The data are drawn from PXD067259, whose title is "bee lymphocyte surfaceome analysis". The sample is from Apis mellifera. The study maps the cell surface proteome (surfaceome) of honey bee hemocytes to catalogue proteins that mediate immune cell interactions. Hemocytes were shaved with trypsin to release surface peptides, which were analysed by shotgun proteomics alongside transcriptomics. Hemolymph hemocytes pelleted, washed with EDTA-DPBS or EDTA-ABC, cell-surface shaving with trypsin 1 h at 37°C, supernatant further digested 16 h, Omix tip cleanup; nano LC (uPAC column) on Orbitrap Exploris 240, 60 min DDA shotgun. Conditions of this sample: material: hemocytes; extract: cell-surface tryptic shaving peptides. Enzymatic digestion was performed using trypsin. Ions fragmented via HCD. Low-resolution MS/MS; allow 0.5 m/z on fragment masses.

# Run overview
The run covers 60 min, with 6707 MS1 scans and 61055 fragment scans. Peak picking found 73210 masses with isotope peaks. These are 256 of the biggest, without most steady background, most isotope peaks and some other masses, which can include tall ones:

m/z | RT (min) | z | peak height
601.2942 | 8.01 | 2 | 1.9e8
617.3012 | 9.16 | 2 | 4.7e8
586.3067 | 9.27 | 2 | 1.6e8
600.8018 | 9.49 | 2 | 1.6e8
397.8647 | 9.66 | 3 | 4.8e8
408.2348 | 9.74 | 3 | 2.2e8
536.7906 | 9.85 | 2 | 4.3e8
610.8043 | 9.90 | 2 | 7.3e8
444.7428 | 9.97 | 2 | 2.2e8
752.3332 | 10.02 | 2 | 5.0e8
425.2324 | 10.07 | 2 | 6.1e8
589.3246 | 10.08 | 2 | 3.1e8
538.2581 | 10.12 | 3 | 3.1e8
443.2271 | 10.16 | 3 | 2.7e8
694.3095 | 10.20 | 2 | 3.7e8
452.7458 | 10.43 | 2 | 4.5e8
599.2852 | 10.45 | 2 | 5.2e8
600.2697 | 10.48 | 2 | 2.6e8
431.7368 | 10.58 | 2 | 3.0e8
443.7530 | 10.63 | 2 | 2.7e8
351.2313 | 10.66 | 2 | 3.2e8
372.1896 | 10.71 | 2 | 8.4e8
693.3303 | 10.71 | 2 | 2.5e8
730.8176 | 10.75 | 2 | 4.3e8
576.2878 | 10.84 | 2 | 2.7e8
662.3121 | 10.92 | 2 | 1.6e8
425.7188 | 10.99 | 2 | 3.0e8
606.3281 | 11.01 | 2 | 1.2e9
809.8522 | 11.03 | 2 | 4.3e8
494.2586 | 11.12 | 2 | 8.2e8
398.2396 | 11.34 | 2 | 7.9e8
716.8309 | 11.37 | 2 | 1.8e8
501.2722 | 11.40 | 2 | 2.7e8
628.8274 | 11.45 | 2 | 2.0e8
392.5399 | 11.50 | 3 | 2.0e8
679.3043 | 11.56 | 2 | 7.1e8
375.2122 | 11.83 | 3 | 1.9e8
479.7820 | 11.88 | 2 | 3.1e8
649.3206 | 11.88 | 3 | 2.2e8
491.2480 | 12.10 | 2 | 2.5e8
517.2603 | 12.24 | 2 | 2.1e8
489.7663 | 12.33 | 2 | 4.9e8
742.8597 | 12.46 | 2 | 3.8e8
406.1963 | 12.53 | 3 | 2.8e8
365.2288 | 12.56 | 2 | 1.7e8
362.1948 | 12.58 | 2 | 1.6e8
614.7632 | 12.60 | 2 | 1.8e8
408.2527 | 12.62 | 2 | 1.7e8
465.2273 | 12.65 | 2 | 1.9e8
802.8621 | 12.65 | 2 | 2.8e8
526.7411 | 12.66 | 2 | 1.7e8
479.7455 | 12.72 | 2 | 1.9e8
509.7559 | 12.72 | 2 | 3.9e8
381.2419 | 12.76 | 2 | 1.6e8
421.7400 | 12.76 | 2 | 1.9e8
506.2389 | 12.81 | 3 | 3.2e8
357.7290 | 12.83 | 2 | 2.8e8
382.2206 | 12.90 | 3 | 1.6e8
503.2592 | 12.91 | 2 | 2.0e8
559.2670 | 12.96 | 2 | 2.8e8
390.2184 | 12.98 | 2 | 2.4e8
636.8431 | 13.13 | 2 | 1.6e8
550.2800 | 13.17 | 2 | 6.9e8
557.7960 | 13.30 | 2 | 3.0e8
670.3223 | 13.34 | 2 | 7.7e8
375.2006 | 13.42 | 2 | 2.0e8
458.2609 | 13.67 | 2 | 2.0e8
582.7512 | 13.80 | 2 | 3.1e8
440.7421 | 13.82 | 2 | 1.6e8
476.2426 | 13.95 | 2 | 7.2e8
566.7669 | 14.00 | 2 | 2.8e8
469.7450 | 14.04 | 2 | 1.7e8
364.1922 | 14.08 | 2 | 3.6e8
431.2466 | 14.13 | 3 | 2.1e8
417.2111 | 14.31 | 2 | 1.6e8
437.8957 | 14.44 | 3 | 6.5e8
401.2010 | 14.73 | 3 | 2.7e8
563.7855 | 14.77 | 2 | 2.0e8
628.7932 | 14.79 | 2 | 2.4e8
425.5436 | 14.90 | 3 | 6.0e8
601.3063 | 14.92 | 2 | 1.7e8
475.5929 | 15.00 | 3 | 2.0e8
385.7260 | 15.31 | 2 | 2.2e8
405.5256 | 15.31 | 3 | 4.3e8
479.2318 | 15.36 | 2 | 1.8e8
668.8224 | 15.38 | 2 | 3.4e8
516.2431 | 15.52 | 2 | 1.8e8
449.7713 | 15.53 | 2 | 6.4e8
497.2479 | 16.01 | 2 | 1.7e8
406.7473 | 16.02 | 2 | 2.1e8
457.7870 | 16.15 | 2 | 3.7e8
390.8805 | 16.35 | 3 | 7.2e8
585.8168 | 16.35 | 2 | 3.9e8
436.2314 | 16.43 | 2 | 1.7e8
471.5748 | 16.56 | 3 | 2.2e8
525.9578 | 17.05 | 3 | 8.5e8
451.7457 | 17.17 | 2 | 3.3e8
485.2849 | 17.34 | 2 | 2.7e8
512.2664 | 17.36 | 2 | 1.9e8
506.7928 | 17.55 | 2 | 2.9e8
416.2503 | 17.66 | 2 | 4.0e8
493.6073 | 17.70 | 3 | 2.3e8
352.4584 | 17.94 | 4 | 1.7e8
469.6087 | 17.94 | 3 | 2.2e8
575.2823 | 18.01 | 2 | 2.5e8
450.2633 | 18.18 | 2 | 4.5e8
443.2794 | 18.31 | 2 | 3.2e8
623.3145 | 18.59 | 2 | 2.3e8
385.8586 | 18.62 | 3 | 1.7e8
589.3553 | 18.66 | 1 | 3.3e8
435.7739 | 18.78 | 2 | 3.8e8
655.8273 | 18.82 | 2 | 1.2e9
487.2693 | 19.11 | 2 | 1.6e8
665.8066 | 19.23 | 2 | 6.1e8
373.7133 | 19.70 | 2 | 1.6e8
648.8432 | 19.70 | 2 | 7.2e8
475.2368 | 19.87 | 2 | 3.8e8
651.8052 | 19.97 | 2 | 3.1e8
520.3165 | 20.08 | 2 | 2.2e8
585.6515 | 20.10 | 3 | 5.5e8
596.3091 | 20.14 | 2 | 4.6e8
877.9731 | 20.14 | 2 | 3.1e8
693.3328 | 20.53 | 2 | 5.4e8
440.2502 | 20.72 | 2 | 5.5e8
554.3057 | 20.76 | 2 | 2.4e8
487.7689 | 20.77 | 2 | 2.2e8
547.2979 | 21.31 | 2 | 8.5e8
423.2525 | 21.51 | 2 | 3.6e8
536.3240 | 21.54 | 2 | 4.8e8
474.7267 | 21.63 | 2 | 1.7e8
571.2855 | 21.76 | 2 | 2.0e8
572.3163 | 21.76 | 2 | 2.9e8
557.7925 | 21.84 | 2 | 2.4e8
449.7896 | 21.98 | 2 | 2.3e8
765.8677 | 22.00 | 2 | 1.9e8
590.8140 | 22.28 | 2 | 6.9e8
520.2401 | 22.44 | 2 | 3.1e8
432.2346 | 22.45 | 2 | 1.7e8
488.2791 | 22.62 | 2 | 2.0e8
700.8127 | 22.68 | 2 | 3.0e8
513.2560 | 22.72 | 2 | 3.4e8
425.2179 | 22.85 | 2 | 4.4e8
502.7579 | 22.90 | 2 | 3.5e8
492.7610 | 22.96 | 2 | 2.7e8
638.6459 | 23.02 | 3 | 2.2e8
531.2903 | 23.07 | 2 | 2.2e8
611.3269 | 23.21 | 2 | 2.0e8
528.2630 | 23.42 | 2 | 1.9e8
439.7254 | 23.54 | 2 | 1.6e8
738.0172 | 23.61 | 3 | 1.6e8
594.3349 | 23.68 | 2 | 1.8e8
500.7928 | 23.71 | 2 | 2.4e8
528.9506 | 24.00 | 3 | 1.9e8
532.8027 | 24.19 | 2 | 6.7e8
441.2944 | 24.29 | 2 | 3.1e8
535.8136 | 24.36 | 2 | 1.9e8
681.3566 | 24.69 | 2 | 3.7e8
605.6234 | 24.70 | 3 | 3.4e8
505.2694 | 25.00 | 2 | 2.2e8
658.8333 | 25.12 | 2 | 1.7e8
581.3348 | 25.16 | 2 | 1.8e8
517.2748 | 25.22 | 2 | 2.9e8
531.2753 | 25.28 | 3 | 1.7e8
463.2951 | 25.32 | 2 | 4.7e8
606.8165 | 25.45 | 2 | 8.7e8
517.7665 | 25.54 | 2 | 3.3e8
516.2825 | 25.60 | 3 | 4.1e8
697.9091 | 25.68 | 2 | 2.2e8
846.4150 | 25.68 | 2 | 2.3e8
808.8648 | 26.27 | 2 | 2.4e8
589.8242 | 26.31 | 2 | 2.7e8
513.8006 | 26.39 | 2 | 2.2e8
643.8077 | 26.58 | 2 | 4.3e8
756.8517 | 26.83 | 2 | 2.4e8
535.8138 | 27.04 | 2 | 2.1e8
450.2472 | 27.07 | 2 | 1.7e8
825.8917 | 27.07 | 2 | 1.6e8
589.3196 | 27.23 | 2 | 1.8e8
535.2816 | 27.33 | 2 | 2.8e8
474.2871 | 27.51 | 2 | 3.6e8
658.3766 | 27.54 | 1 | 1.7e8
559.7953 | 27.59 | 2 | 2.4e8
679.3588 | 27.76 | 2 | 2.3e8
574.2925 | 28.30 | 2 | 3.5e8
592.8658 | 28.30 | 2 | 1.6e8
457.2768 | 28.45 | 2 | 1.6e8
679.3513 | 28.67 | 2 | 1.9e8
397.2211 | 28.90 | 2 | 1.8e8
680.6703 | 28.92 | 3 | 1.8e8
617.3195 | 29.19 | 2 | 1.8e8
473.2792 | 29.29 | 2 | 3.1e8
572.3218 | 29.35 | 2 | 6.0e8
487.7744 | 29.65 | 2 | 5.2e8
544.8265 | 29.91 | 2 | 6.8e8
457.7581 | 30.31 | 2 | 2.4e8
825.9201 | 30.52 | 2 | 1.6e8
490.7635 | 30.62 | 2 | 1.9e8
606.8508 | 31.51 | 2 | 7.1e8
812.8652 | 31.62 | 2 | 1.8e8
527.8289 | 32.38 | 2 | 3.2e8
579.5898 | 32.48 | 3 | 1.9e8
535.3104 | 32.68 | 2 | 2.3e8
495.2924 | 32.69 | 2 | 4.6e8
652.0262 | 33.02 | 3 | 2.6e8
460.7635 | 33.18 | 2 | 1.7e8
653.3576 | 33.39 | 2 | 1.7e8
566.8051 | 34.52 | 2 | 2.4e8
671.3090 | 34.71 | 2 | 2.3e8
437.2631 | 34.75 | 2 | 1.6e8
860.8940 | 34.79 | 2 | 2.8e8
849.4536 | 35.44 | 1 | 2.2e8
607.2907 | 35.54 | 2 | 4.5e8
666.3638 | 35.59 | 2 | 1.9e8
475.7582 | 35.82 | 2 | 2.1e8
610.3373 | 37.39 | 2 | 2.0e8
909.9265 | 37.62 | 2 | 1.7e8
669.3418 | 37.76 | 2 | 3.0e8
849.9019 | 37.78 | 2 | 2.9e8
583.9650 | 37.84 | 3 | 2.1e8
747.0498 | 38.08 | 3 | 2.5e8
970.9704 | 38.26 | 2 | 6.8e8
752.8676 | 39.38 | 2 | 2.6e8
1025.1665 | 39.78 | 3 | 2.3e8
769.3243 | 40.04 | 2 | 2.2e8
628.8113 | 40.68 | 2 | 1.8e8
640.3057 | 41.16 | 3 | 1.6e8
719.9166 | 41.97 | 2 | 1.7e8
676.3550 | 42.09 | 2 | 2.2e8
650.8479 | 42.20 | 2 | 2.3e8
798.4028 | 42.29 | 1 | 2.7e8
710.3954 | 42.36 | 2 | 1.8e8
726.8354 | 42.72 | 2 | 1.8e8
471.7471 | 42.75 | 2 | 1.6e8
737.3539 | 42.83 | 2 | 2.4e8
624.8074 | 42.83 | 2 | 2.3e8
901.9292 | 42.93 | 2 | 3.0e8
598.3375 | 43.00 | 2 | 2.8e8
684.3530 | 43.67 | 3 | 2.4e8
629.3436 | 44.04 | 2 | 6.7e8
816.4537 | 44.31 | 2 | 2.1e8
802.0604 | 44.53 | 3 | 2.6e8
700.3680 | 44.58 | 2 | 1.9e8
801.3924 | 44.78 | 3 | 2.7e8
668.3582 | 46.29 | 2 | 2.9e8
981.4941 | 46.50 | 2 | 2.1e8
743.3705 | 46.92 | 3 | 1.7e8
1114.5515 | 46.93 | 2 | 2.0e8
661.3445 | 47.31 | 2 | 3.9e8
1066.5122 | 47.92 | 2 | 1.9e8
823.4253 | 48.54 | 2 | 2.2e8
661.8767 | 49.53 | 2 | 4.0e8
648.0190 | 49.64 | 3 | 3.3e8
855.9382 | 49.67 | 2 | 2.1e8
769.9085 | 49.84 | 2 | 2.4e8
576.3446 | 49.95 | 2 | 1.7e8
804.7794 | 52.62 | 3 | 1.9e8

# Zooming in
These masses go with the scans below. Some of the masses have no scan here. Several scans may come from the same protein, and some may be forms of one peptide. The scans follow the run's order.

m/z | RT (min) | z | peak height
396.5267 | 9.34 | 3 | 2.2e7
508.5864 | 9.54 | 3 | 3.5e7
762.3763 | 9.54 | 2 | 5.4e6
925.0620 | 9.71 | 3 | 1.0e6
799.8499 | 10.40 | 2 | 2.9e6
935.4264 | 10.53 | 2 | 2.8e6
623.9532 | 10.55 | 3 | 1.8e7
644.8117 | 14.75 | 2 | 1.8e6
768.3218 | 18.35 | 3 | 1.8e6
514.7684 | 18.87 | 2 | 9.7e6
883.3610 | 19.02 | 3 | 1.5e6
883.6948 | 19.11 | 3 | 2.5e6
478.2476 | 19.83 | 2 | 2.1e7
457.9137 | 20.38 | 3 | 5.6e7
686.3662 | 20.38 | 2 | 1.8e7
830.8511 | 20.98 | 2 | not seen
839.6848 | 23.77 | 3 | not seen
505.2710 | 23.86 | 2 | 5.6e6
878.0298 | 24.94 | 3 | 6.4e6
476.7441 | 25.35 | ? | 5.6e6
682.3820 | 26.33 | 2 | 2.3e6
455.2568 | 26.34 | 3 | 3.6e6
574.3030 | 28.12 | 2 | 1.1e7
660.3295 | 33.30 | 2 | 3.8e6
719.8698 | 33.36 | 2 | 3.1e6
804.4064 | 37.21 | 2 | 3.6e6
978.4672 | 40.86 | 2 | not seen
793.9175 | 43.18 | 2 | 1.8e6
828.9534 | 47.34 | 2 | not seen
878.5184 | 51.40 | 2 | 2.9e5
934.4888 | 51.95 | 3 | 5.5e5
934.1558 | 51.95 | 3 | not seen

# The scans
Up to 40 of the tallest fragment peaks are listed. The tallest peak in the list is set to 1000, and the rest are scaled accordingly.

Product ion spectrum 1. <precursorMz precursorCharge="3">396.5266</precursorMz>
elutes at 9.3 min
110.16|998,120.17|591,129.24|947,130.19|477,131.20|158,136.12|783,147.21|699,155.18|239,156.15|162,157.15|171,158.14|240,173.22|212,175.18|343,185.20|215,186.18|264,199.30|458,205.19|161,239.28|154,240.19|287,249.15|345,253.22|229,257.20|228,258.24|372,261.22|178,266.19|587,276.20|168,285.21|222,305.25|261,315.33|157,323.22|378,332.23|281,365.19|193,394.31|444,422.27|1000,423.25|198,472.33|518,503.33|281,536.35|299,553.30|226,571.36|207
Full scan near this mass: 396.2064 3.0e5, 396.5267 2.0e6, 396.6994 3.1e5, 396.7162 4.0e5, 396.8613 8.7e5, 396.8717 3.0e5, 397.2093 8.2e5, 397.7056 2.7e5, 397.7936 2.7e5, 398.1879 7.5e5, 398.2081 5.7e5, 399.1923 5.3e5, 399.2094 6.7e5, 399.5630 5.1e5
Best match: none found

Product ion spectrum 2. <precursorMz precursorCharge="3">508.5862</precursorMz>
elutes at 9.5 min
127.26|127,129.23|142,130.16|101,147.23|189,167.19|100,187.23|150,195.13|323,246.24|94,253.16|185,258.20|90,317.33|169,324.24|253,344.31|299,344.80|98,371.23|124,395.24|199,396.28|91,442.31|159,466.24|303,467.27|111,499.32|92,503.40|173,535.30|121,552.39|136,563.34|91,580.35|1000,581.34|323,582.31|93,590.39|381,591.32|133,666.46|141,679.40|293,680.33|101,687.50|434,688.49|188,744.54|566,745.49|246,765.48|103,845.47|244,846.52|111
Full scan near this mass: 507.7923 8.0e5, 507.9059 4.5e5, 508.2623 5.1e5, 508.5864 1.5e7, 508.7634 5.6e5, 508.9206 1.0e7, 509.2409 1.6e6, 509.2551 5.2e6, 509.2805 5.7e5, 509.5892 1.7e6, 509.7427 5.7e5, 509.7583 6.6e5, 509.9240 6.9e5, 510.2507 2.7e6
Best match: GHEAANVTGPSGEAVK, 99%
Source protein: Y-box factor homolog isoform X1 (409854, A0A7M7R674)
Assignments:
- b6, 580.35
- y8, 744.54
- y7, 687.50
- y6, 590.39
- b2, 195.13
- b6 isotope, 581.34
- b5, 466.24
- y7++, 344.31
- b7, 679.40
- b3, 324.24
- y8 isotope, 745.49
- y9, 845.47
- b4, 395.24
- y1, 147.23
- y7 isotope, 688.49
- y5, 503.40
- y3, 317.33
- y1-H2O, 129.23
- a6, 552.39
- y6 isotope, 591.32
- b5 isotope, 467.27
- y9 isotope, 846.52
- b7 isotope, 680.33
- a2, 167.19
- y2, 246.24
- b6-NH3, 563.34

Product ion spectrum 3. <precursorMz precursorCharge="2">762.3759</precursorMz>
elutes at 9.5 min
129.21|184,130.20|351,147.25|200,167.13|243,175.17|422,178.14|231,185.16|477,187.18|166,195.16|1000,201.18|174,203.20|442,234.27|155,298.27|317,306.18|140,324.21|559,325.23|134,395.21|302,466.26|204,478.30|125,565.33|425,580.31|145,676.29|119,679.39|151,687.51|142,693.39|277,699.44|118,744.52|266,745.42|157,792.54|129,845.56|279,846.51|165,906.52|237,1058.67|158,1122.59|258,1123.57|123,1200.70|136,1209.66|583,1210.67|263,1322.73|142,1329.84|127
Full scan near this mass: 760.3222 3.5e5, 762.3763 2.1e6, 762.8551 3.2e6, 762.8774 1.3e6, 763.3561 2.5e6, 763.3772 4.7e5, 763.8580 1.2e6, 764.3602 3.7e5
Same neutral mass as scan 2, in a different charge state and at about the same time. Recurring here: that scan's b4, b5, b6, b7, y1, y7, y8 and y9.
Best match: GHEAANVTGPSGEAVK, 99%
Source protein: Y-box factor homolog isoform X1 (409854, A0A7M7R674)
Assignments:
- b2, 195.16
- b3, 324.21
- y12++, 565.33
- y1-NH3, 130.20
- b4, 395.21
- y9, 845.56
- y8, 744.52
- a2, 167.13
- a10, 906.52
- b2-NH3, 178.14
- b5, 466.26
- y1, 147.25
- y1-H2O, 129.21
- y9 isotope, 846.51
- y11, 1058.67
- y8 isotope, 745.42
- b7, 679.39
- b6, 580.31
- y7, 687.51
- b3-H2O, 306.18
- y13, 1200.70
- y14, 1329.84

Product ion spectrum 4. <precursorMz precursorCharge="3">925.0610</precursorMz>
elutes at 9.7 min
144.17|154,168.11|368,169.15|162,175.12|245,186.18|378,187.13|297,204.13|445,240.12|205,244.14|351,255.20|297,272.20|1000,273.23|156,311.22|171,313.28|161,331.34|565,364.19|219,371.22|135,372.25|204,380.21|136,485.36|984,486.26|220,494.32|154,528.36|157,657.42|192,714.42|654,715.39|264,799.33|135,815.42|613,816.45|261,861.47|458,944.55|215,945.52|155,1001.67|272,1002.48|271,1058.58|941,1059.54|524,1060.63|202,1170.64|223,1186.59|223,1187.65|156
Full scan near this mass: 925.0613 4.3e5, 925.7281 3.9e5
Best match: SGPSAQQQGDNSGEGGEQGGETGGDGGVPR at M+1, 85%; or another sequence or form, 15%
Source protein: Y-box factor homolog isoform X1 (409854, A0A7M7R674)
Assignments:
- y2, 272.20
- y5, 485.36
- y12, 1058.58
- y8, 714.42
- y9, 815.42
- y12 isotope, 1059.54
- y3++, 186.18
- y2-NH3, 255.20
- y11, 1001.67
- y9 isotope, 816.45
- y1, 175.12
- y13, 1186.59
- y5 isotope, 486.26
- y10, 944.55
- a5, 372.25
- y7, 657.42
- b4-H2O, 311.22
- b6, 528.36
- y13 isotope, 1187.65
- y10 isotope, 945.52
- y3, 371.22

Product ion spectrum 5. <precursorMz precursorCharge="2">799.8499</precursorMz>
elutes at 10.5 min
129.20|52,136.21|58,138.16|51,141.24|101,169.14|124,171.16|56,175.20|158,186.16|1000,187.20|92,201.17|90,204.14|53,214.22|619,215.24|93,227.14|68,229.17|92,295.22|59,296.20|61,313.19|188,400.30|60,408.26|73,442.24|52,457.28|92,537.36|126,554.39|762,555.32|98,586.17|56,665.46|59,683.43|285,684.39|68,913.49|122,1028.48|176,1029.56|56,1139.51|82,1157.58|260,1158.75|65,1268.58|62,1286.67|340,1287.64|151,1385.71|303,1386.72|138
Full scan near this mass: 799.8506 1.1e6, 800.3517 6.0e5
Best match: NVVEEDDDEPGPQR, 99%
Source protein: RNA-binding protein 8A (411778, A0A7M7R8I1)
Assignments:
- a2, 186.16
- y5, 554.39
- b2, 214.22
- y11, 1286.67
- y12, 1385.71
- y6, 683.43
- y10, 1157.58
- b3, 313.19
- y9, 1028.48
- y1, 175.20
- y11 isotope, 1287.64
- y12 isotope, 1386.72
- y5-NH3, 537.36
- y8, 913.49
- y5 isotope, 555.32
- y4, 457.28
- y10-H2O, 1139.51
- y10 isotope, 1158.75
- b3-NH3, 296.20
- y3, 400.30
- y6-H2O, 665.46
- b3-H2O, 295.22
- y9 isotope, 1029.56
- b4, 442.24

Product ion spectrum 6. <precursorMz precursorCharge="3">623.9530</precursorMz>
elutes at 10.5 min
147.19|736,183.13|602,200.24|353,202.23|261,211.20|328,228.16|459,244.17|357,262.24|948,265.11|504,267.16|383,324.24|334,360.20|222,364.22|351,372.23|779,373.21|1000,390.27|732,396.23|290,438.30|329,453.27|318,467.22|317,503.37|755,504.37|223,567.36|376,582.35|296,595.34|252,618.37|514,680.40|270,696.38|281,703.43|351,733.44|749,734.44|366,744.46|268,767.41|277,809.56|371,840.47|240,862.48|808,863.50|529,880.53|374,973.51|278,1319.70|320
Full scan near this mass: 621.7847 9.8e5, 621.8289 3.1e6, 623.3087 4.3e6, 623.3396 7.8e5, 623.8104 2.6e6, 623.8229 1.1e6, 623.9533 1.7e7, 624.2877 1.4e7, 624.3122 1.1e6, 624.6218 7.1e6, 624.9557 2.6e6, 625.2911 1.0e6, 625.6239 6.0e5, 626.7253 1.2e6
Best match: INSVHEEAQEDDIQDK, 99%
Source protein: RNA-binding protein 8A (411778, A0A7M7R8I1)
Assignments:
- y2, 262.24
- y7, 862.48
- y4, 503.37
- y6, 733.44
- y1, 147.19
- y3, 390.27
- y7 isotope, 863.50
- y5, 618.37
- b2, 228.16
- b8, 880.53
- b7, 809.56
- y6 isotope, 734.44
- a2, 200.24
- b2-NH3, 211.20
- y11, 1319.70
- b4-H2O or b7-H2O++, 396.23
- y8-NH3, 973.51
- b6, 680.40
- y4 isotope, 504.37

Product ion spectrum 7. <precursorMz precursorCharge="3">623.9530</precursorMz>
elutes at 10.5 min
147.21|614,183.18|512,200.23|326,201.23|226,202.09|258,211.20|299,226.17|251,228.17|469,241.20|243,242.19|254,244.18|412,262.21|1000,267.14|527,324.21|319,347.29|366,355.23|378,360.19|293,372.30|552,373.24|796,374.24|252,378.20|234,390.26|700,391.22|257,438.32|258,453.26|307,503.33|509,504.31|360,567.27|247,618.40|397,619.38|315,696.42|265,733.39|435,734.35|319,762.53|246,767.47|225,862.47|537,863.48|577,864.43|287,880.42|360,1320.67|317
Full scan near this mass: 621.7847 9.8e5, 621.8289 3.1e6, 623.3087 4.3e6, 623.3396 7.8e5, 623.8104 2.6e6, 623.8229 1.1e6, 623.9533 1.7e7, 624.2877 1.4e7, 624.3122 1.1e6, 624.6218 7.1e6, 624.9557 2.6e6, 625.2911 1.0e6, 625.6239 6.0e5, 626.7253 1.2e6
The same precursor as scan 6 and at about the same time. Recurring here: scan 6's b8, y1, y2, y3, y4, y5, y6 and y7.
Best match: INSVHEEAQEDDIQDK, 99%
Source protein: RNA-binding protein 8A (411778, A0A7M7R8I1)
Assignments:
- y2, 262.21
- y3-NH3, 373.24
- y3, 390.26
- y1, 147.21
- y7, 862.47
- y4, 503.33
- b2, 228.17
- y6, 733.39
- y5, 618.40
- b8, 880.42
- a2, 200.23
- b2-NH3, 211.20
- y3 isotope, 391.22
- y3-NH3 isotope, 374.24

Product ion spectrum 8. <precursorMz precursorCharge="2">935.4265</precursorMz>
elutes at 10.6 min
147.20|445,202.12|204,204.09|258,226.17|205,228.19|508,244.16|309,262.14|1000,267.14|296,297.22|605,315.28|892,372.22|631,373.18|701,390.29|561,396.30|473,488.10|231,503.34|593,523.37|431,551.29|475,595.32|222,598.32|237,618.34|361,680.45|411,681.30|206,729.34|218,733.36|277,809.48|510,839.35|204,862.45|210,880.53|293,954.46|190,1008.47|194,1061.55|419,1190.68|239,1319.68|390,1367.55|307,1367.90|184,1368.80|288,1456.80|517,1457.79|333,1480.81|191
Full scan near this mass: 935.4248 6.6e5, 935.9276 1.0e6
The same neutral mass as scan 6, at another charge and at about the same time. Shared peaks include that scan's y1, y2, y3, y4, y5, y6, y7 and y11.
Best match: INSVHEEAQEDDIQDK, 99%
Source protein: RNA-binding protein 8A (411778, A0A7M7R8I1)
Assignments:
- y2, 262.14
- b3, 315.28
- y3-H2O, 372.22
- b3-H2O, 297.22
- y4, 503.34
- y3, 390.29
- y12, 1456.80
- b7, 809.48
- b2, 228.19
- b5, 551.29
- b4-H2O, 396.30
- y1, 147.20
- a5, 523.37
- y9, 1061.55
- b6, 680.45
- y11, 1319.68
- y5, 618.34
- y12 isotope, 1457.79
- y2-H2O, 244.16
- b12, 1367.55
- b8, 880.53
- y6, 733.36
- y10, 1190.68
- y7, 862.45
- b6 isotope, 681.30
- b9, 1008.47
- b13, 1480.81

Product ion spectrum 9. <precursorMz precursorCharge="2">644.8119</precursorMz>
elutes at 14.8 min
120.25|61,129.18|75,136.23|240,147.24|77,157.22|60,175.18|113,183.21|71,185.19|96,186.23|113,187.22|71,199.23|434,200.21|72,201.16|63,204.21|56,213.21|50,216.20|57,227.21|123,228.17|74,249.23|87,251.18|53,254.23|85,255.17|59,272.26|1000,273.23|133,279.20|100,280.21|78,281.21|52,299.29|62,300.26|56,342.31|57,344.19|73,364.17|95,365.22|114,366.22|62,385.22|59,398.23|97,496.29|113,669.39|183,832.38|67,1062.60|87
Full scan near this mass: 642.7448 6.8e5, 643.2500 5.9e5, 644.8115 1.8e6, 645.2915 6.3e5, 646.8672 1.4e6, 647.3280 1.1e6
Best match: LIDDYPANDPR, 99%
Source protein: Nuclear pore complex protein Nup133 (LOC411735, A0A7M7ITQ0)
Assignments:
- y2, 272.26
- a2, 199.23
- Y immonium, 136.23
- y6, 669.39
- b2, 227.21
- y1, 175.18
- y9, 1062.60
- y2-H2O, 254.23
- y7, 832.38
- y1-H2O, 157.22
- b3, 342.31

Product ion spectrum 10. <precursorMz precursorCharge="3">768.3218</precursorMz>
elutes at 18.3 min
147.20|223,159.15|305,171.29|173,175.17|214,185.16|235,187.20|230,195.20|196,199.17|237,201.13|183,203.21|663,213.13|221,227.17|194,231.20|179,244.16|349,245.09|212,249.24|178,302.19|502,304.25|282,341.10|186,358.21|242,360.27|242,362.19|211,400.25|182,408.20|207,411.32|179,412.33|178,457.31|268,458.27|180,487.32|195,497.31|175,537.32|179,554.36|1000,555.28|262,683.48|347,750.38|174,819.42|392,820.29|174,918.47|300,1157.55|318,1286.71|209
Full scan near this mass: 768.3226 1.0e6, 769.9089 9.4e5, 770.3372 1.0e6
Against scan 5, this peptide measures about 704.26 Da heavier. Recurring here: that scan's y1, y3, y4, y5, y6, y10 and y11. Moved by the same mass: scan 5's b2 to 918.47 (b8 here).
Best match: GHYESMNVVEEDDDEPGPQR, 99%
Source protein: RNA-binding protein 8A (411778, A0A7M7R8I1)
Assignments:
- y5, 554.36
- b7, 819.42
- b4++, 244.16
- y6, 683.48
- y10, 1157.55
- b8, 918.47
- y4, 457.31
- y5 isotope, 555.28
- b3, 358.21
- y1, 175.17
- y11, 1286.71
- b2, 195.20
- b4, 487.32
- y3, 400.25
- y5-NH3, 537.32
- b7 isotope, 820.29

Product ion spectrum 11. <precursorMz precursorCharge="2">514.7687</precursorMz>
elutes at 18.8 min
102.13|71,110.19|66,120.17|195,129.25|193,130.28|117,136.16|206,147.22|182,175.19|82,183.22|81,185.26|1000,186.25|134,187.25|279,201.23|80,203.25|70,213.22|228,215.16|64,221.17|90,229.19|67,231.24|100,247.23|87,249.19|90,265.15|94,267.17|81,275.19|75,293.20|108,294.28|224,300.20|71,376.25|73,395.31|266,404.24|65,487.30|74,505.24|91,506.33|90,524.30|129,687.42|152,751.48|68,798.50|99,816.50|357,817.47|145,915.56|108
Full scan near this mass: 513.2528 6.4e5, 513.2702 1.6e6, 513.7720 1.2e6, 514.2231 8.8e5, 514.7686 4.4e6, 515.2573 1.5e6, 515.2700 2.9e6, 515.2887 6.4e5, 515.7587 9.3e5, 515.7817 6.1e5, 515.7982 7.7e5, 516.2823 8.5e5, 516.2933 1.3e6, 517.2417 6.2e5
Best match: LVEYETFK, 99%
Source protein: RNA-binding protein 8A (411778, A0A7M7R8I1)
Assignments:
- a2, 185.26
- y6, 816.50
- y3, 395.31
- b2, 213.22
- y2, 294.28
- Y immonium, 136.16
- F immonium, 120.17
- y1-H2O, 129.25
- y1, 147.22
- y5, 687.42
- y6 isotope, 817.47
- y4, 524.30
- y7, 915.56
- y6-H2O, 798.50
- b4-H2O, 487.30

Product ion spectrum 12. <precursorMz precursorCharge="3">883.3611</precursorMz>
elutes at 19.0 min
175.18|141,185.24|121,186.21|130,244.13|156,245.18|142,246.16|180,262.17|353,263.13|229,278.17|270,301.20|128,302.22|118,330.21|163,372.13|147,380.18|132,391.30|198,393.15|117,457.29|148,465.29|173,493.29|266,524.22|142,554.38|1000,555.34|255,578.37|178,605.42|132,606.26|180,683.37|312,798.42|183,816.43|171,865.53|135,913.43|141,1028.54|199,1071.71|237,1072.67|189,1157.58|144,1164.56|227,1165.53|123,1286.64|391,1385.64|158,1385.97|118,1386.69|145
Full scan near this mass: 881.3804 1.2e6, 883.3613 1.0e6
Relative to scan 10, the neutral mass is about 345.12 Da heavier. Shared peaks include that scan's y1, y4, y5, y6, y10 and y11.
Best match: DDVGHYESM(ox)NVVEEDDDEPGPQR, 99%
Source protein: RNA-binding protein 8A (411778, A0A7M7R8I1)
Assignments:
- y5, 554.38
- y11, 1286.64
- b5++, 262.17
- y6, 683.37
- y5 isotope, 555.34
- b10 or b21-H2O++, 1164.56
- y9, 1028.54
- y7, 798.42
- b7, 816.43
- b3, 330.21
- y12, 1385.64
- y4, 457.29
- y10, 1157.58
- b5, 524.22
- y8, 913.43
- y1, 175.18

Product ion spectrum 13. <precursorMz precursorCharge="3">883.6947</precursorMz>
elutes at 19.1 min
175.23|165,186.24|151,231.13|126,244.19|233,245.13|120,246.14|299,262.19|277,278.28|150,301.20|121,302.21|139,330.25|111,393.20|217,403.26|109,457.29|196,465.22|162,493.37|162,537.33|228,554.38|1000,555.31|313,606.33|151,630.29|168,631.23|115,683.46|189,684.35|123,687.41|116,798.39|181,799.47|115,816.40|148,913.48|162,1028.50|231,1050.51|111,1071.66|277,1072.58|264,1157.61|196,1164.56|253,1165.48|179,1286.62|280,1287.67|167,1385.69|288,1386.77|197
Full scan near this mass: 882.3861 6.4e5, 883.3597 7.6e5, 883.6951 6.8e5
Best match: DDVGHYESM(ox)NVVEEDDDEPGPQR at M+1, 98%
Source protein: RNA-binding protein 8A (411778, A0A7M7R8I1)
Assignments:
- y5, 554.38
- y5 isotope, 555.31
- y12, 1385.69
- y11, 1286.62
- b10, 1164.56
- y9, 1028.50
- y5-NH3, 537.33
- y12 isotope, 1386.77
- y4 or y8++, 457.29
- y10, 1157.61
- y6, 683.46
- y7 or b7-H2O, 798.39
- b10 isotope, 1165.48
- y11 isotope, 1287.67
- y1, 175.23
- y8, 913.48
- b7, 816.40
- a3, 302.21
- b2, 231.13
- b6, 687.41
- b3, 330.25
- b9, 1050.51

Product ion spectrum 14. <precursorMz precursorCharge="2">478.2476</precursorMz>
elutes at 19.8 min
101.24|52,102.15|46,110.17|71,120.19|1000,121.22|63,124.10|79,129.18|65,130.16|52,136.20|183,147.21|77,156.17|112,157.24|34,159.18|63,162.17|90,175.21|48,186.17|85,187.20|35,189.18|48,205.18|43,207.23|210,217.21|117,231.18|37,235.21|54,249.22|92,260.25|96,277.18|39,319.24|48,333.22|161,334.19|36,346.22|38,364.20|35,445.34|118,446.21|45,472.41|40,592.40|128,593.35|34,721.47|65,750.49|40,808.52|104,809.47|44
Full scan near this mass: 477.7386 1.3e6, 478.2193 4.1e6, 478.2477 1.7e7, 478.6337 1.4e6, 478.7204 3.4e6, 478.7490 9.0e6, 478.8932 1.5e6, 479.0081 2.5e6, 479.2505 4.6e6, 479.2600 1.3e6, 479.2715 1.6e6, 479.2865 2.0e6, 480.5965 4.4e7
Best match: FSEFGQIK, 99%
Source protein: RNA-binding protein 8A (411778, A0A7M7R8I1)
Assignments:
- a2, 207.23
- y5, 592.40
- y4, 445.34
- b2-H2O, 217.21
- y7, 808.52
- y2, 260.25
- y1, 147.21
- y6, 721.47
- y1-H2O, 129.18
- b2, 235.21
- y4 isotope, 446.21
- b7, 809.47
- b3-H2O, 346.22
- b3, 364.20
- y5 isotope, 593.35

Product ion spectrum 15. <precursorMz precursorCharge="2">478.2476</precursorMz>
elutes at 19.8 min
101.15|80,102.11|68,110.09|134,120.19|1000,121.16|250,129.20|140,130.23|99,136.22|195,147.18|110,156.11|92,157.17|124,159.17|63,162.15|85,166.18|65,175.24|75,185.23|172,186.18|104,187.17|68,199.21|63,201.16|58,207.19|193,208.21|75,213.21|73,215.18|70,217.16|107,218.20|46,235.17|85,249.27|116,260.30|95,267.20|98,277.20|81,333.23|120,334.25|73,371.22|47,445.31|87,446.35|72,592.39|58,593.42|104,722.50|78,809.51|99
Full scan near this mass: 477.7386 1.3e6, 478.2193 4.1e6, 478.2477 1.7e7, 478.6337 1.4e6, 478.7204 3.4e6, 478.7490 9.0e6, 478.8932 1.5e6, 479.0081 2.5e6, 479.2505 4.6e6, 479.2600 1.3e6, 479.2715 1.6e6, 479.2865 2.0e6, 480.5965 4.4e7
Same precursor as scan 14 and at about the same time. Shared peaks include scan 14's b2, b7, y1, y2, y4 and y5.
Best match: FSEFGQIK, 99%
Source protein: RNA-binding protein 8A (411778, A0A7M7R8I1)
Assignments:
- a2, 207.19
- y1-H2O, 129.20
- y1, 147.18
- b2-H2O, 217.16
- b7, 809.51
- y2, 260.30
- y4, 445.31
- b2, 235.17
- y5, 592.39
- y3-NH3, 371.22

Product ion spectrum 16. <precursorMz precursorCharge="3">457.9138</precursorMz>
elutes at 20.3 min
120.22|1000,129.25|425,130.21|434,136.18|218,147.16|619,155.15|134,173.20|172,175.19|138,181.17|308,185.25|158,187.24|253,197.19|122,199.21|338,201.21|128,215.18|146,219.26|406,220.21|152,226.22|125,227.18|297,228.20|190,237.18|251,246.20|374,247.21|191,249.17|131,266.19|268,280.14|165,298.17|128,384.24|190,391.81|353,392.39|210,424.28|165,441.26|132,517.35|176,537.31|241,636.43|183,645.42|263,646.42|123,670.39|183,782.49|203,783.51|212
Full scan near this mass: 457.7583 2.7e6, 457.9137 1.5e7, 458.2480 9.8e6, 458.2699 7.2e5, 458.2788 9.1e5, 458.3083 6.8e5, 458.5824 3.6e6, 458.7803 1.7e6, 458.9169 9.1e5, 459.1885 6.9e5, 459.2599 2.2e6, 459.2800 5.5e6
Best match: EDVFVHQSAIVK, 99%
Source protein: Y-box factor homolog isoform X1 (409854, A0A7M7R674)
Assignments:
- F immonium, 120.22
- y1, 147.16
- y2, 246.20
- y7++, 391.81
- b2-H2O, 227.18
- y6, 645.42
- y7, 782.49
- y5, 517.35
- y8++, 441.26
- y6 isotope, 646.42

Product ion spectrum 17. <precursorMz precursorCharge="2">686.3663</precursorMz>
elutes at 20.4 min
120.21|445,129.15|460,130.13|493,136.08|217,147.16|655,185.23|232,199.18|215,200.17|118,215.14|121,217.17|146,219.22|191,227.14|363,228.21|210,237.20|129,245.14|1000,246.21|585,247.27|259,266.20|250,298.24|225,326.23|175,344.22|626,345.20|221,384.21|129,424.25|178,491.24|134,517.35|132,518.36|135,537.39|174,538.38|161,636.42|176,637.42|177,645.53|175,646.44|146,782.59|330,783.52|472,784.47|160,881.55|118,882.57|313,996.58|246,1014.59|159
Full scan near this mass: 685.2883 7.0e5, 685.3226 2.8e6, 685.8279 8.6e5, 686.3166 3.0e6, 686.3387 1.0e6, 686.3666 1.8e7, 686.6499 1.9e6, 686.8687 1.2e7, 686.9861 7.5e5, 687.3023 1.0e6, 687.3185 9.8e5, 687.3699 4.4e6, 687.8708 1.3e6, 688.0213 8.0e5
Same neutral mass as scan 16, in a different charge state and at about the same time. The peaks in common include that scan's y1, y5, y6 and y7.
Best match: EDVFVHQSAIVK, 99%
Source protein: Y-box factor homolog isoform X1 (409854, A0A7M7R674)
Assignments:
- b2, 245.14
- y1, 147.16
- b3, 344.22
- y1-NH3, 130.13
- y1-H2O, 129.15
- F immonium, 120.21
- b2-H2O, 227.14
- y7, 782.59
- b9-NH3, 996.58
- y6, 645.53
- b3-H2O, 326.23
- a2, 217.17
- b4, 491.24
- y5, 517.35
- y8, 881.55

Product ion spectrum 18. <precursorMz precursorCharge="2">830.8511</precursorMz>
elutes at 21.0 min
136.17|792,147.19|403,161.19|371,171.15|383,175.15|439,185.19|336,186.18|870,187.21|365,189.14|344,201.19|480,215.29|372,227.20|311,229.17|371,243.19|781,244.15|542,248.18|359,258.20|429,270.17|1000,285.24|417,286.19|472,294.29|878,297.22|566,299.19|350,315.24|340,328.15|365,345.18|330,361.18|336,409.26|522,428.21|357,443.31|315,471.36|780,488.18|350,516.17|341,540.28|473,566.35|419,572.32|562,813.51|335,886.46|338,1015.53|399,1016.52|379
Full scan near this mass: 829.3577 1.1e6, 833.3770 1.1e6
Best match: TSDDNIEANEYDFK, 99%
Source protein: Nuclear pore complex protein Nup133 (LOC411735, A0A7M7ITQ0)
Assignments:
- y2, 294.29
- Y immonium, 136.17
- y4, 572.32
- y3, 409.26
- b3-H2O, 286.19
- y1, 147.19
- y8, 1015.53
- b2-H2O, 171.15
- a2, 161.19
- b2, 189.14
- y7, 886.46

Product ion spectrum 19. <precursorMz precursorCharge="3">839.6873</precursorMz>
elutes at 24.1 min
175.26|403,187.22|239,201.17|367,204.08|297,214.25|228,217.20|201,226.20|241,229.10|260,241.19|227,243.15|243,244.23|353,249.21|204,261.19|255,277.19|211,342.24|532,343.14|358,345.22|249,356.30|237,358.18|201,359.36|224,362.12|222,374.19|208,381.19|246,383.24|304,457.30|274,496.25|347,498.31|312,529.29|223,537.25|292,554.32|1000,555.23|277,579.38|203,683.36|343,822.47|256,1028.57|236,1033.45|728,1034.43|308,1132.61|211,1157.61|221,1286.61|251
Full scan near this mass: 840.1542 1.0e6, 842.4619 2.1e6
Compared with scan 10, this peptide measures about 214.10 Da heavier. Recurring here: scan 10's y1, y4, y5, y6, y10 and y11. Moved by the same mass: scan 10's b7 to 1033.45 (b9 here), b8 to 1132.61 (b10 here).
Best match: DVGHYESMNVVEEDDDEPGPQR, 90%
Source protein: RNA-binding protein 8A (411778, A0A7M7R8I1)
Assignments:
- y5, 554.32
- b9, 1033.45
- y6++, 342.24
- y1, 175.26
- a3, 244.23
- y6, 683.36
- b9 isotope, 1034.43
- y3-NH3, 383.24
- y5-NH3, 537.25
- y5 isotope, 555.23
- y4, 457.30
- y4++, 229.10
- y11, 1286.61
- a4, 381.19
- a2, 187.22
- y9, 1028.57
- y10, 1157.61
- b10, 1132.61
- y10++, 579.38

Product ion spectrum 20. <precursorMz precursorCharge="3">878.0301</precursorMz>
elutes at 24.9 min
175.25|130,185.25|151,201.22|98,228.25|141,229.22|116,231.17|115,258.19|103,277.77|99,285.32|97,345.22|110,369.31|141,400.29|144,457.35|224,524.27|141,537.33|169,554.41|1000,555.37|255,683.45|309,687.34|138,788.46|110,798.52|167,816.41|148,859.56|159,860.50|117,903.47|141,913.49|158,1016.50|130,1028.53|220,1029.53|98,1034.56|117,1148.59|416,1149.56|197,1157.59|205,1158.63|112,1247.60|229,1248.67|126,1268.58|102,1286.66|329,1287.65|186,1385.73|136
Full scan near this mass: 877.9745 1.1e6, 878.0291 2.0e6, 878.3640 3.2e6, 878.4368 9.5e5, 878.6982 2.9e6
Against scan 12, this peptide measures about 15.99 Da lighter. The peaks in common include scan 12's y5, y6, y7, y8, y9, y10, y11 and y12.
Best match: DDVGHYESMNVVEEDDDEPGPQR, 99%
Source protein: RNA-binding protein 8A (411778, A0A7M7R8I1)
Assignments:
- y5, 554.41
- b10, 1148.59
- y11, 1286.66
- y6, 683.45
- y5 isotope, 555.37
- b11, 1247.60
- y4, 457.35
- y9, 1028.53
- y10, 1157.59
- b10 isotope, 1149.56
- y11 isotope, 1287.65
- y5-NH3, 537.33
- y7, 798.52
- y8, 913.49
- b7, 816.41
- y3, 400.29
- b4-H2O, 369.31
- b5, 524.27
- b8, 903.47
- b6, 687.34
- y12, 1385.73
- y1, 175.25
- b9-H2O, 1016.50
- b11 isotope, 1248.67
- b9, 1034.56
- b2, 231.17
- y10 isotope, 1158.63
- a7, 788.46
- y11-H2O, 1268.58
- y5++, 277.77
- y9 isotope, 1029.53
- y2-H2O, 285.32

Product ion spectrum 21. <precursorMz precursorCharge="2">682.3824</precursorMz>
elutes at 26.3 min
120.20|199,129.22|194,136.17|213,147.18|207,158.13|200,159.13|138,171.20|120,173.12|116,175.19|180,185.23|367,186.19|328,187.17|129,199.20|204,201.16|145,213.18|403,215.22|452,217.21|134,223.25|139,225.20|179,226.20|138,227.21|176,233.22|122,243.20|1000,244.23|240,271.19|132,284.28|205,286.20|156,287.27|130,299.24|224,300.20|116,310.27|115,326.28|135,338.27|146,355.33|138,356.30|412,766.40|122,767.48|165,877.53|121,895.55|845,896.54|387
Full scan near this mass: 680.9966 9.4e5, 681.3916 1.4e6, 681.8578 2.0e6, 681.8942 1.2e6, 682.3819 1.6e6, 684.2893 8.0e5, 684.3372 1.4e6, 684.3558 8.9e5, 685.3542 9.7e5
Best match: ELLLPQSDLAHK, 99%
Source protein: Nuclear pore complex protein Nup133 (LOC411735, A0A7M7ITQ0)
Assignments:
- b2, 243.20
- y8, 895.55
- a2, 215.22
- b3, 356.30
- y1, 147.18
- y2, 284.28
- y1-H2O, 129.22
- b2-H2O, 225.20
- b3-H2O or y3-NH3, 338.27
- y3, 355.33
- y8-H2O, 877.53

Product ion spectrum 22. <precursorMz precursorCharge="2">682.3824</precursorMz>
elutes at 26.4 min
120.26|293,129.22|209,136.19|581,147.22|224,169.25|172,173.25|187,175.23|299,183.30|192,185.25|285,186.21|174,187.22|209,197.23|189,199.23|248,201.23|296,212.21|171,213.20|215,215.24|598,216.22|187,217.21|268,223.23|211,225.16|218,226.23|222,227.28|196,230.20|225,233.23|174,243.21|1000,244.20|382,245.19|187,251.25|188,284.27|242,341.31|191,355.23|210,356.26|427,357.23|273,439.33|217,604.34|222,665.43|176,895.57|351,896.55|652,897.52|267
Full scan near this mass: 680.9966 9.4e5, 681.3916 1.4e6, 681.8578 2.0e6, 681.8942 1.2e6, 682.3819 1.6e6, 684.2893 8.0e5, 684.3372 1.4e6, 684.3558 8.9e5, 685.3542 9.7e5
Same precursor as scan 21 and at about the same time. The peaks in common include that scan's b2, b3, y1, y2, y3 and y8.
Best match: ELLLPQSDLAHK, 99%
Source protein: Nuclear pore complex protein Nup133 (LOC411735, A0A7M7ITQ0)
Assignments:
- b2, 243.21
- b8, 896.55
- a2, 215.24
- b3, 356.26
- y8, 895.57
- b8 isotope, 897.52
- y2, 284.27
- y1, 147.22
- b2-H2O, 225.16
- y3, 355.23
- y1-H2O, 129.22

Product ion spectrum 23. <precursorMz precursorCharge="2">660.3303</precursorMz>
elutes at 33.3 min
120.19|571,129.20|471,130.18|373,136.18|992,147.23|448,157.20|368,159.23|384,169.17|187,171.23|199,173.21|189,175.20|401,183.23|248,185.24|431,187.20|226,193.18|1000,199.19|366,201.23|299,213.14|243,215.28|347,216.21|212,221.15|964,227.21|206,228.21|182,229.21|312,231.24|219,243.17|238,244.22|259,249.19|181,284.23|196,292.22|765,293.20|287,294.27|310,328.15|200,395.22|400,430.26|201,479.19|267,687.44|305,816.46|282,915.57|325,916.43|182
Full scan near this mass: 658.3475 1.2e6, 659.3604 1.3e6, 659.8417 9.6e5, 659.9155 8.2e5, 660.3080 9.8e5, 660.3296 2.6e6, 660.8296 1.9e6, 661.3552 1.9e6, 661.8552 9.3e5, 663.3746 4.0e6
Relative to scan 11, the neutral mass is about 291.12 Da heavier. The peaks in common include scan 11's y1, y2, y3, y5, y6 and y7.
Best match: GYALVEYETFK, 99%
Source protein: RNA-binding protein 8A (411778, A0A7M7R8I1)
Assignments:
- a2, 193.18
- Y immonium, 136.18
- b2, 221.15
- b3, 292.22
- F immonium, 120.19
- y1-H2O, 129.20
- y1, 147.23
- y3, 395.22
- y7, 915.57
- y2, 294.27
- y5, 687.44
- y6, 816.46
- y7 isotope, 916.43

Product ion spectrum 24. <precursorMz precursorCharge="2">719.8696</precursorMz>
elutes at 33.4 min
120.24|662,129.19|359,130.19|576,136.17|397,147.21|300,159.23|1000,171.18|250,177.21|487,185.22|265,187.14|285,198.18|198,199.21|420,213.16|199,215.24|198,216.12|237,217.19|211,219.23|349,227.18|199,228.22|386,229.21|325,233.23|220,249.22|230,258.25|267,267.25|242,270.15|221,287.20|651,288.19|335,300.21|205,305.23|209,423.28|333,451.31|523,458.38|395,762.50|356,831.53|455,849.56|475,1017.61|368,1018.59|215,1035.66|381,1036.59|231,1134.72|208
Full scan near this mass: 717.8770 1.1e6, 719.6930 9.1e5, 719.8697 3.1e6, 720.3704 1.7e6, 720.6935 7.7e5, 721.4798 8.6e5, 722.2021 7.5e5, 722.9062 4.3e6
Best match: LAEHPTLSWVQSA, 99%
Source protein: Nuclear pore complex protein Nup133 (LOC411735, A0A7M7ITQ0)
Assignments:
- W immonium, 159.23
- b4, 451.31
- y2, 177.21
- b8, 849.56
- b8-H2O, 831.53
- b9, 1035.66
- b9-H2O, 1017.61
- b7, 762.50
- a4, 423.28
- b2, 185.22
- b9 isotope, 1036.59
- b9-H2O isotope, 1018.59
- y3, 305.23
- b10, 1134.72

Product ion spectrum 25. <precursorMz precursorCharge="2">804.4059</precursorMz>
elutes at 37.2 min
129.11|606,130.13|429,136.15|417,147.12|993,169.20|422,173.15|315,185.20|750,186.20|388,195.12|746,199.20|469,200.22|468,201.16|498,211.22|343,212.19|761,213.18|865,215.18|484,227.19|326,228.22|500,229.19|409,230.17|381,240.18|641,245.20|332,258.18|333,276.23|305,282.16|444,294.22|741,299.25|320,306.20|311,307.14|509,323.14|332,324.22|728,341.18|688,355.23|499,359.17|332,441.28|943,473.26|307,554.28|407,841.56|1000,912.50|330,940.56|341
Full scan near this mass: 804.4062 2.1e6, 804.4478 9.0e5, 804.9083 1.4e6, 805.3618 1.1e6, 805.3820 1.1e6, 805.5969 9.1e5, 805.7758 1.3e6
Best match: NPEQQVQETIFFK, 99%
Source protein: Nuclear pore complex protein Nup133 (LOC411735, A0A7M7ITQ0)
Assignments:
- y1, 147.12
- y3, 441.28
- b2, 212.19
- b2-NH3, 195.12
- y2, 294.22
- b3, 341.18
- y1-H2O, 129.11
- y4, 554.28
- b3-H2O, 323.14
- y7, 912.50
- y2-H2O, 276.23

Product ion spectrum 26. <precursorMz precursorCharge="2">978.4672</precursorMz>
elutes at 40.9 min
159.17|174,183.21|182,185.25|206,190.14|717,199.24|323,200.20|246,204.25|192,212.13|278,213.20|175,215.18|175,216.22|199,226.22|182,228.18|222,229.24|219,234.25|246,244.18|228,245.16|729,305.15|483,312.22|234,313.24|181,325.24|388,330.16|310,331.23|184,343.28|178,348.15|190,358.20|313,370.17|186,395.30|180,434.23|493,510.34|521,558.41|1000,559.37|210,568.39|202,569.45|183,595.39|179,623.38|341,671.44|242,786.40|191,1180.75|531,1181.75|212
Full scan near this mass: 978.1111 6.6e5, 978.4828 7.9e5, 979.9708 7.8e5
Best match: (ac)-M(ox)DEIDNPPTVDIPNISK, 99%
Source protein: Nuclear pore complex protein Nup85 (LOC408625, A0A7M7SS37)
Assignments:
- y5, 558.41
- b1, 190.14
- y11, 1180.75
- b3, 434.23
- b2, 305.15
- y2, 234.25
- y6, 671.44
- y11 isotope, 1181.75
- y5 isotope, 559.37
- y2-H2O, 216.22
- y7, 786.40

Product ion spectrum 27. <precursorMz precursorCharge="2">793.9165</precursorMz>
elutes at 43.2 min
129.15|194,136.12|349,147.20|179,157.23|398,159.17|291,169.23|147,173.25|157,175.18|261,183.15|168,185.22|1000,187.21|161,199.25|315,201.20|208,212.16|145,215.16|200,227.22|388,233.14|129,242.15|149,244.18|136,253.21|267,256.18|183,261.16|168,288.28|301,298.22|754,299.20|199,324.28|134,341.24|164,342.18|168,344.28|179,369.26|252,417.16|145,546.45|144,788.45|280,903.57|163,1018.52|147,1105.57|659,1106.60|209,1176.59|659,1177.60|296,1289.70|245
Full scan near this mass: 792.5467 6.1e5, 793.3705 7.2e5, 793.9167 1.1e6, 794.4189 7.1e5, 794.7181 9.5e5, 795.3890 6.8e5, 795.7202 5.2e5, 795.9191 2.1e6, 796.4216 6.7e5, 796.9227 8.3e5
Best match: LALLASDDLEEEIR, 99%
Source protein: Nuclear pore complex protein Nup133 (LOC411735, A0A7M7ITQ0)
Assignments:
- b2, 185.22
- b3, 298.22
- y10, 1176.59
- y9, 1105.57
- a2, 157.23
- y2, 288.28
- y10 isotope, 1177.60
- y6, 788.45
- y1, 175.18
- y11, 1289.70
- y9 isotope, 1106.60
- y7, 903.57
- y8, 1018.52
- y3, 417.16
- y4, 546.45

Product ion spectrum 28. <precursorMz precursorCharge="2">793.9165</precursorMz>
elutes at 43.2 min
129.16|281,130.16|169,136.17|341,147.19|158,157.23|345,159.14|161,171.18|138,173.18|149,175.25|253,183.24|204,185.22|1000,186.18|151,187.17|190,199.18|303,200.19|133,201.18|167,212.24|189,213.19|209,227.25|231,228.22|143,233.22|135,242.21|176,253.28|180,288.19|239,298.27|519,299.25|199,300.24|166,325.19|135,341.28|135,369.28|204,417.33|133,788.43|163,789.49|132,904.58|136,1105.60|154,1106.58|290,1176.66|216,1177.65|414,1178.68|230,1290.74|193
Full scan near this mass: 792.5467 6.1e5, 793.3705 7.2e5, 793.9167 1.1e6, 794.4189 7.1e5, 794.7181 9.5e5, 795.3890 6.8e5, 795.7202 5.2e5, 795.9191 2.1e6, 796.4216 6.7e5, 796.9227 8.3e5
Same precursor as scan 27 and at about the same time. Shared peaks include that scan's b2, b3, y1, y2, y3, y6, y9 and y10.
Best match: LALLASDDLEEEIR, 99%
Source protein: Nuclear pore complex protein Nup133 (LOC411735, A0A7M7ITQ0)
Assignments:
- b2, 185.22
- b3, 298.27
- a2, 157.23
- y1, 175.25
- y2, 288.19
- y10, 1176.66
- y6, 788.43
- y9, 1105.60
- y3, 417.33

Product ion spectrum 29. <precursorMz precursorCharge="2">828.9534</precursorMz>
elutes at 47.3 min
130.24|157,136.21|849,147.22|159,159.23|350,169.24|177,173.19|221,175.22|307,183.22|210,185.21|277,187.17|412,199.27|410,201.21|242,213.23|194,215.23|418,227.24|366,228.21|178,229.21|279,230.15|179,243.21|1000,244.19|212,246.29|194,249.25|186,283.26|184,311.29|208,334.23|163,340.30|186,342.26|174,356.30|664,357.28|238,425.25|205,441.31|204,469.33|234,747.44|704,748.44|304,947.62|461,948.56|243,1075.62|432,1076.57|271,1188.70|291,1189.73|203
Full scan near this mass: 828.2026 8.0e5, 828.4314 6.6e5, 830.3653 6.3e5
Best match: LEILLQSLPMGSEAR, 99%
Source protein: Nuclear pore complex protein Nup85 (LOC408625, A0A7M7SS37)
Assignments:
- b2, 243.21
- y7, 747.44
- b3, 356.30
- y9, 947.62
- y10, 1075.62
- a2, 215.23
- y1, 175.22
- y7 isotope, 748.44
- y11, 1188.70
- y2-NH3, 229.21
- y10 isotope, 1076.57
- y9 isotope, 948.56
- b4, 469.33
- a4, 441.31
- y11 isotope, 1189.73
- y2, 246.29

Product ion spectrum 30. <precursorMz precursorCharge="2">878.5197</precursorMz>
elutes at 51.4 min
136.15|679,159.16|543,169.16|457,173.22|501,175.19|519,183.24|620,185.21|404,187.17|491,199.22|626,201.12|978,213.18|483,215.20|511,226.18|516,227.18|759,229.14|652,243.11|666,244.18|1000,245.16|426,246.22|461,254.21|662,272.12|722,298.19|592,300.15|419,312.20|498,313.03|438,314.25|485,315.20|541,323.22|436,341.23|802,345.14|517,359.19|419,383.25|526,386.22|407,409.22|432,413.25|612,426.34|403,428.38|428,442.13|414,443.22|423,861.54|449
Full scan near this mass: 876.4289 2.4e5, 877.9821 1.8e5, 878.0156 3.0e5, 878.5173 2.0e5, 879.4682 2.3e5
Best match: EAASLLVSLLVSNLTPK at M+1, 45%; or another sequence or form, 55%
Source protein: Nuclear pore complex protein Nup85 (LOC408625, A0A7M7SS37), if the peptide is right
Assignments:
- y2 or a3, 244.18
- b2, 201.12
- b4-H2O, 341.23
- b3, 272.12
- b3-H2O, 254.21
- y3, 345.14
- y2-H2O, 226.18
- a2, 173.22
- b4, 359.19

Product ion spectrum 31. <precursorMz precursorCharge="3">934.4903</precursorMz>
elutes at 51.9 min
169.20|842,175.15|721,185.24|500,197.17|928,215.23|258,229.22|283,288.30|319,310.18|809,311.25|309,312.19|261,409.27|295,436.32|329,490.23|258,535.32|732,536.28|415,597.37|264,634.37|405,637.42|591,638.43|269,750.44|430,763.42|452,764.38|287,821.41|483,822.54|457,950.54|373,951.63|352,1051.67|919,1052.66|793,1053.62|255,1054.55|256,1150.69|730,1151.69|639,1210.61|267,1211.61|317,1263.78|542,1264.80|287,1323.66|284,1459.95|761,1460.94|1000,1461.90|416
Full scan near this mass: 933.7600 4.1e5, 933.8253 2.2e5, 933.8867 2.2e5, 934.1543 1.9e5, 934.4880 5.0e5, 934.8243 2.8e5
Best match: SPNHVVESFGSSLPVLVTEALTFVDR at M+1, 99%
Source protein: Nuclear pore complex protein Nup133 (LOC411735, A0A7M7ITQ0)
Assignments:
- y9, 1051.67
- y13, 1459.95
- b5, 535.32
- y10, 1150.69
- y1, 175.15
- y10 isotope, 1151.69
- y5, 637.42
- y11, 1263.78
- b2, 185.24
- y7, 821.41
- b7, 763.42
- y6, 750.44
- b6, 634.37
- y8, 950.54
- b4, 436.32
- b12-NH3, 1211.61
- b7 isotope, 764.38
- y11 isotope, 1264.80
- b13-H2O, 1323.66
- y5 isotope, 638.43
- b12-H2O, 1210.61
- b10, 1054.55

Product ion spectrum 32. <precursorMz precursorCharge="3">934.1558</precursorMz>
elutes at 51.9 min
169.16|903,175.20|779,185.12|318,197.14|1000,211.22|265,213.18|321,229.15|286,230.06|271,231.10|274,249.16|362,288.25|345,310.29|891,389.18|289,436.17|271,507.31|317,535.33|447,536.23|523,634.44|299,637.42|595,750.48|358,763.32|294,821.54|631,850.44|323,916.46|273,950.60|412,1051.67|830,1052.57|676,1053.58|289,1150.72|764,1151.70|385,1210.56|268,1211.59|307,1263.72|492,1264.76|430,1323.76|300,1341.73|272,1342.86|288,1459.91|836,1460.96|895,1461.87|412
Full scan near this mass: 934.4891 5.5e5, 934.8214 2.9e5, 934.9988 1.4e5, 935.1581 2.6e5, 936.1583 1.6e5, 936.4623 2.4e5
Best match: SPNHVVESFGSSLPVLVTEALTFVDR, 99%
Source protein: Nuclear pore complex protein Nup133 (LOC411735, A0A7M7ITQ0)
Assignments:
- y13 isotope, 1460.96
- y13, 1459.91
- y9, 1051.67
- y1, 175.20
- y10, 1150.72
- y9 isotope, 1052.57
- y7, 821.54
- y5, 637.42
- y4, 536.23
- y11, 1263.72
- b5, 535.33
- y11 isotope, 1264.76
- y8, 950.60
- y10 isotope, 1151.70
- y6, 750.48
- b8, 850.44
- b2, 185.12
- b12-NH3, 1211.59
- b6, 634.44
- b7, 763.32
- y3, 389.18
- b13, 1341.73
- b4, 436.17
- b12-H2O, 1210.56

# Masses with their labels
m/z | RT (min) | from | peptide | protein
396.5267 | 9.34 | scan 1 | unknown | -
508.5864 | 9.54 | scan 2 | GHEAANVTGPSGEAVK | Y-box factor homolog isoform X1 (A0A7M7R674)
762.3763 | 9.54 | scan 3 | GHEAANVTGPSGEAVK | Y-box factor homolog isoform X1 (A0A7M7R674)
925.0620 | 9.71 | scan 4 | SGPSAQQQGDNSGEGGEQGGETGGDGGVPR at M+1 | Y-box factor homolog isoform X1 (A0A7M7R674)
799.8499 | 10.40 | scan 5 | NVVEEDDDEPGPQR | RNA-binding protein 8A (A0A7M7R8I1)
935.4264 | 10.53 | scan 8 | INSVHEEAQEDDIQDK | RNA-binding protein 8A (A0A7M7R8I1)
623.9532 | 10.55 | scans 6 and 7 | INSVHEEAQEDDIQDK | RNA-binding protein 8A (A0A7M7R8I1)
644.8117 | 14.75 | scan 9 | LIDDYPANDPR | Nuclear pore complex protein Nup133 (A0A7M7ITQ0)
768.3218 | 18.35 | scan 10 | GHYESMNVVEEDDDEPGPQR | RNA-binding protein 8A (A0A7M7R8I1)
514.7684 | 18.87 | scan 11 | LVEYETFK | RNA-binding protein 8A (A0A7M7R8I1)
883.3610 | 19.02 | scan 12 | DDVGHYESM(ox)NVVEEDDDEPGPQR | RNA-binding protein 8A (A0A7M7R8I1)
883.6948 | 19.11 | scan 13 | DDVGHYESM(ox)NVVEEDDDEPGPQR at M+1 | RNA-binding protein 8A (A0A7M7R8I1)
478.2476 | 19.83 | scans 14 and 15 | FSEFGQIK | RNA-binding protein 8A (A0A7M7R8I1)
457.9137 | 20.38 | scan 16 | EDVFVHQSAIVK | Y-box factor homolog isoform X1 (A0A7M7R674)
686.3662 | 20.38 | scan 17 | EDVFVHQSAIVK | Y-box factor homolog isoform X1 (A0A7M7R674)
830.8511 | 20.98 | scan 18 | TSDDNIEANEYDFK | Nuclear pore complex protein Nup133 (A0A7M7ITQ0)
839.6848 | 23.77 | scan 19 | DVGHYESMNVVEEDDDEPGPQR | RNA-binding protein 8A (A0A7M7R8I1)
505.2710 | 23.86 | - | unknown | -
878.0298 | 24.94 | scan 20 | DDVGHYESMNVVEEDDDEPGPQR | RNA-binding protein 8A (A0A7M7R8I1)
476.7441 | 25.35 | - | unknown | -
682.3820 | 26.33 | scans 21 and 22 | ELLLPQSDLAHK | Nuclear pore complex protein Nup133 (A0A7M7ITQ0)
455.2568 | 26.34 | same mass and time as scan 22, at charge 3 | ELLLPQSDLAHK | Nuclear pore complex protein Nup133 (A0A7M7ITQ0)
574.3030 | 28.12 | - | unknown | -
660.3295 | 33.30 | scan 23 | GYALVEYETFK | RNA-binding protein 8A (A0A7M7R8I1)
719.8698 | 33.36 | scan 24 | LAEHPTLSWVQSA | Nuclear pore complex protein Nup133 (A0A7M7ITQ0)
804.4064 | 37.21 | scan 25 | NPEQQVQETIFFK | Nuclear pore complex protein Nup133 (A0A7M7ITQ0)
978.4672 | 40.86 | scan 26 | (ac)-M(ox)DEIDNPPTVDIPNISK | Nuclear pore complex protein Nup85 (A0A7M7SS37)
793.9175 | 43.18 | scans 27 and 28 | LALLASDDLEEEIR | Nuclear pore complex protein Nup133 (A0A7M7ITQ0)
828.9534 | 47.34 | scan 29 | LEILLQSLPMGSEAR | Nuclear pore complex protein Nup85 (A0A7M7SS37)
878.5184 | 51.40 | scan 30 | EAASLLVSLLVSNLTPK at M+1 (only a guess) | Nuclear pore complex protein Nup85 (A0A7M7SS37), if the peptide is right
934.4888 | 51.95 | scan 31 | SPNHVVESFGSSLPVLVTEALTFVDR at M+1 | Nuclear pore complex protein Nup133 (A0A7M7ITQ0)
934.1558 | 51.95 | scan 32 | SPNHVVESFGSSLPVLVTEALTFVDR | Nuclear pore complex protein Nup133 (A0A7M7ITQ0)

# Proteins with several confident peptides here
- Scans 2, 3, 4, 16 and 17: 3 peptides of Y-box factor homolog isoform X1 (409854, A0A7M7R674). These scans cover residues 47-58, 84-99 and 177-206 of its 279 residues.
- Scans 5, 6, 7, 8, 10, 11, 12, 13, 14, 15, 19, 20 and 23: 8 peptides of RNA-binding protein 8A (411778, A0A7M7R8I1). These scans cover residues 47-69, 78-101 and 116-126 of its 166 residues.
- Scans 9, 18, 21, 22, 24, 25, 27, 28, 31 and 32: 7 peptides of Nuclear pore complex protein Nup133 (LOC411735, A0A7M7ITQ0). These scans cover residues 50-75, 121-132, 554-564, 912-924, 959-972, 1019-1032 and 1070-1082 of its 1134 residues.
- Scans 26 and 29: 2 peptides of Nuclear pore complex protein Nup85 (LOC408625, A0A7M7SS37). These scans cover residues 1-17 and 428-442 of its 632 residues. Scan 30 may belong here too.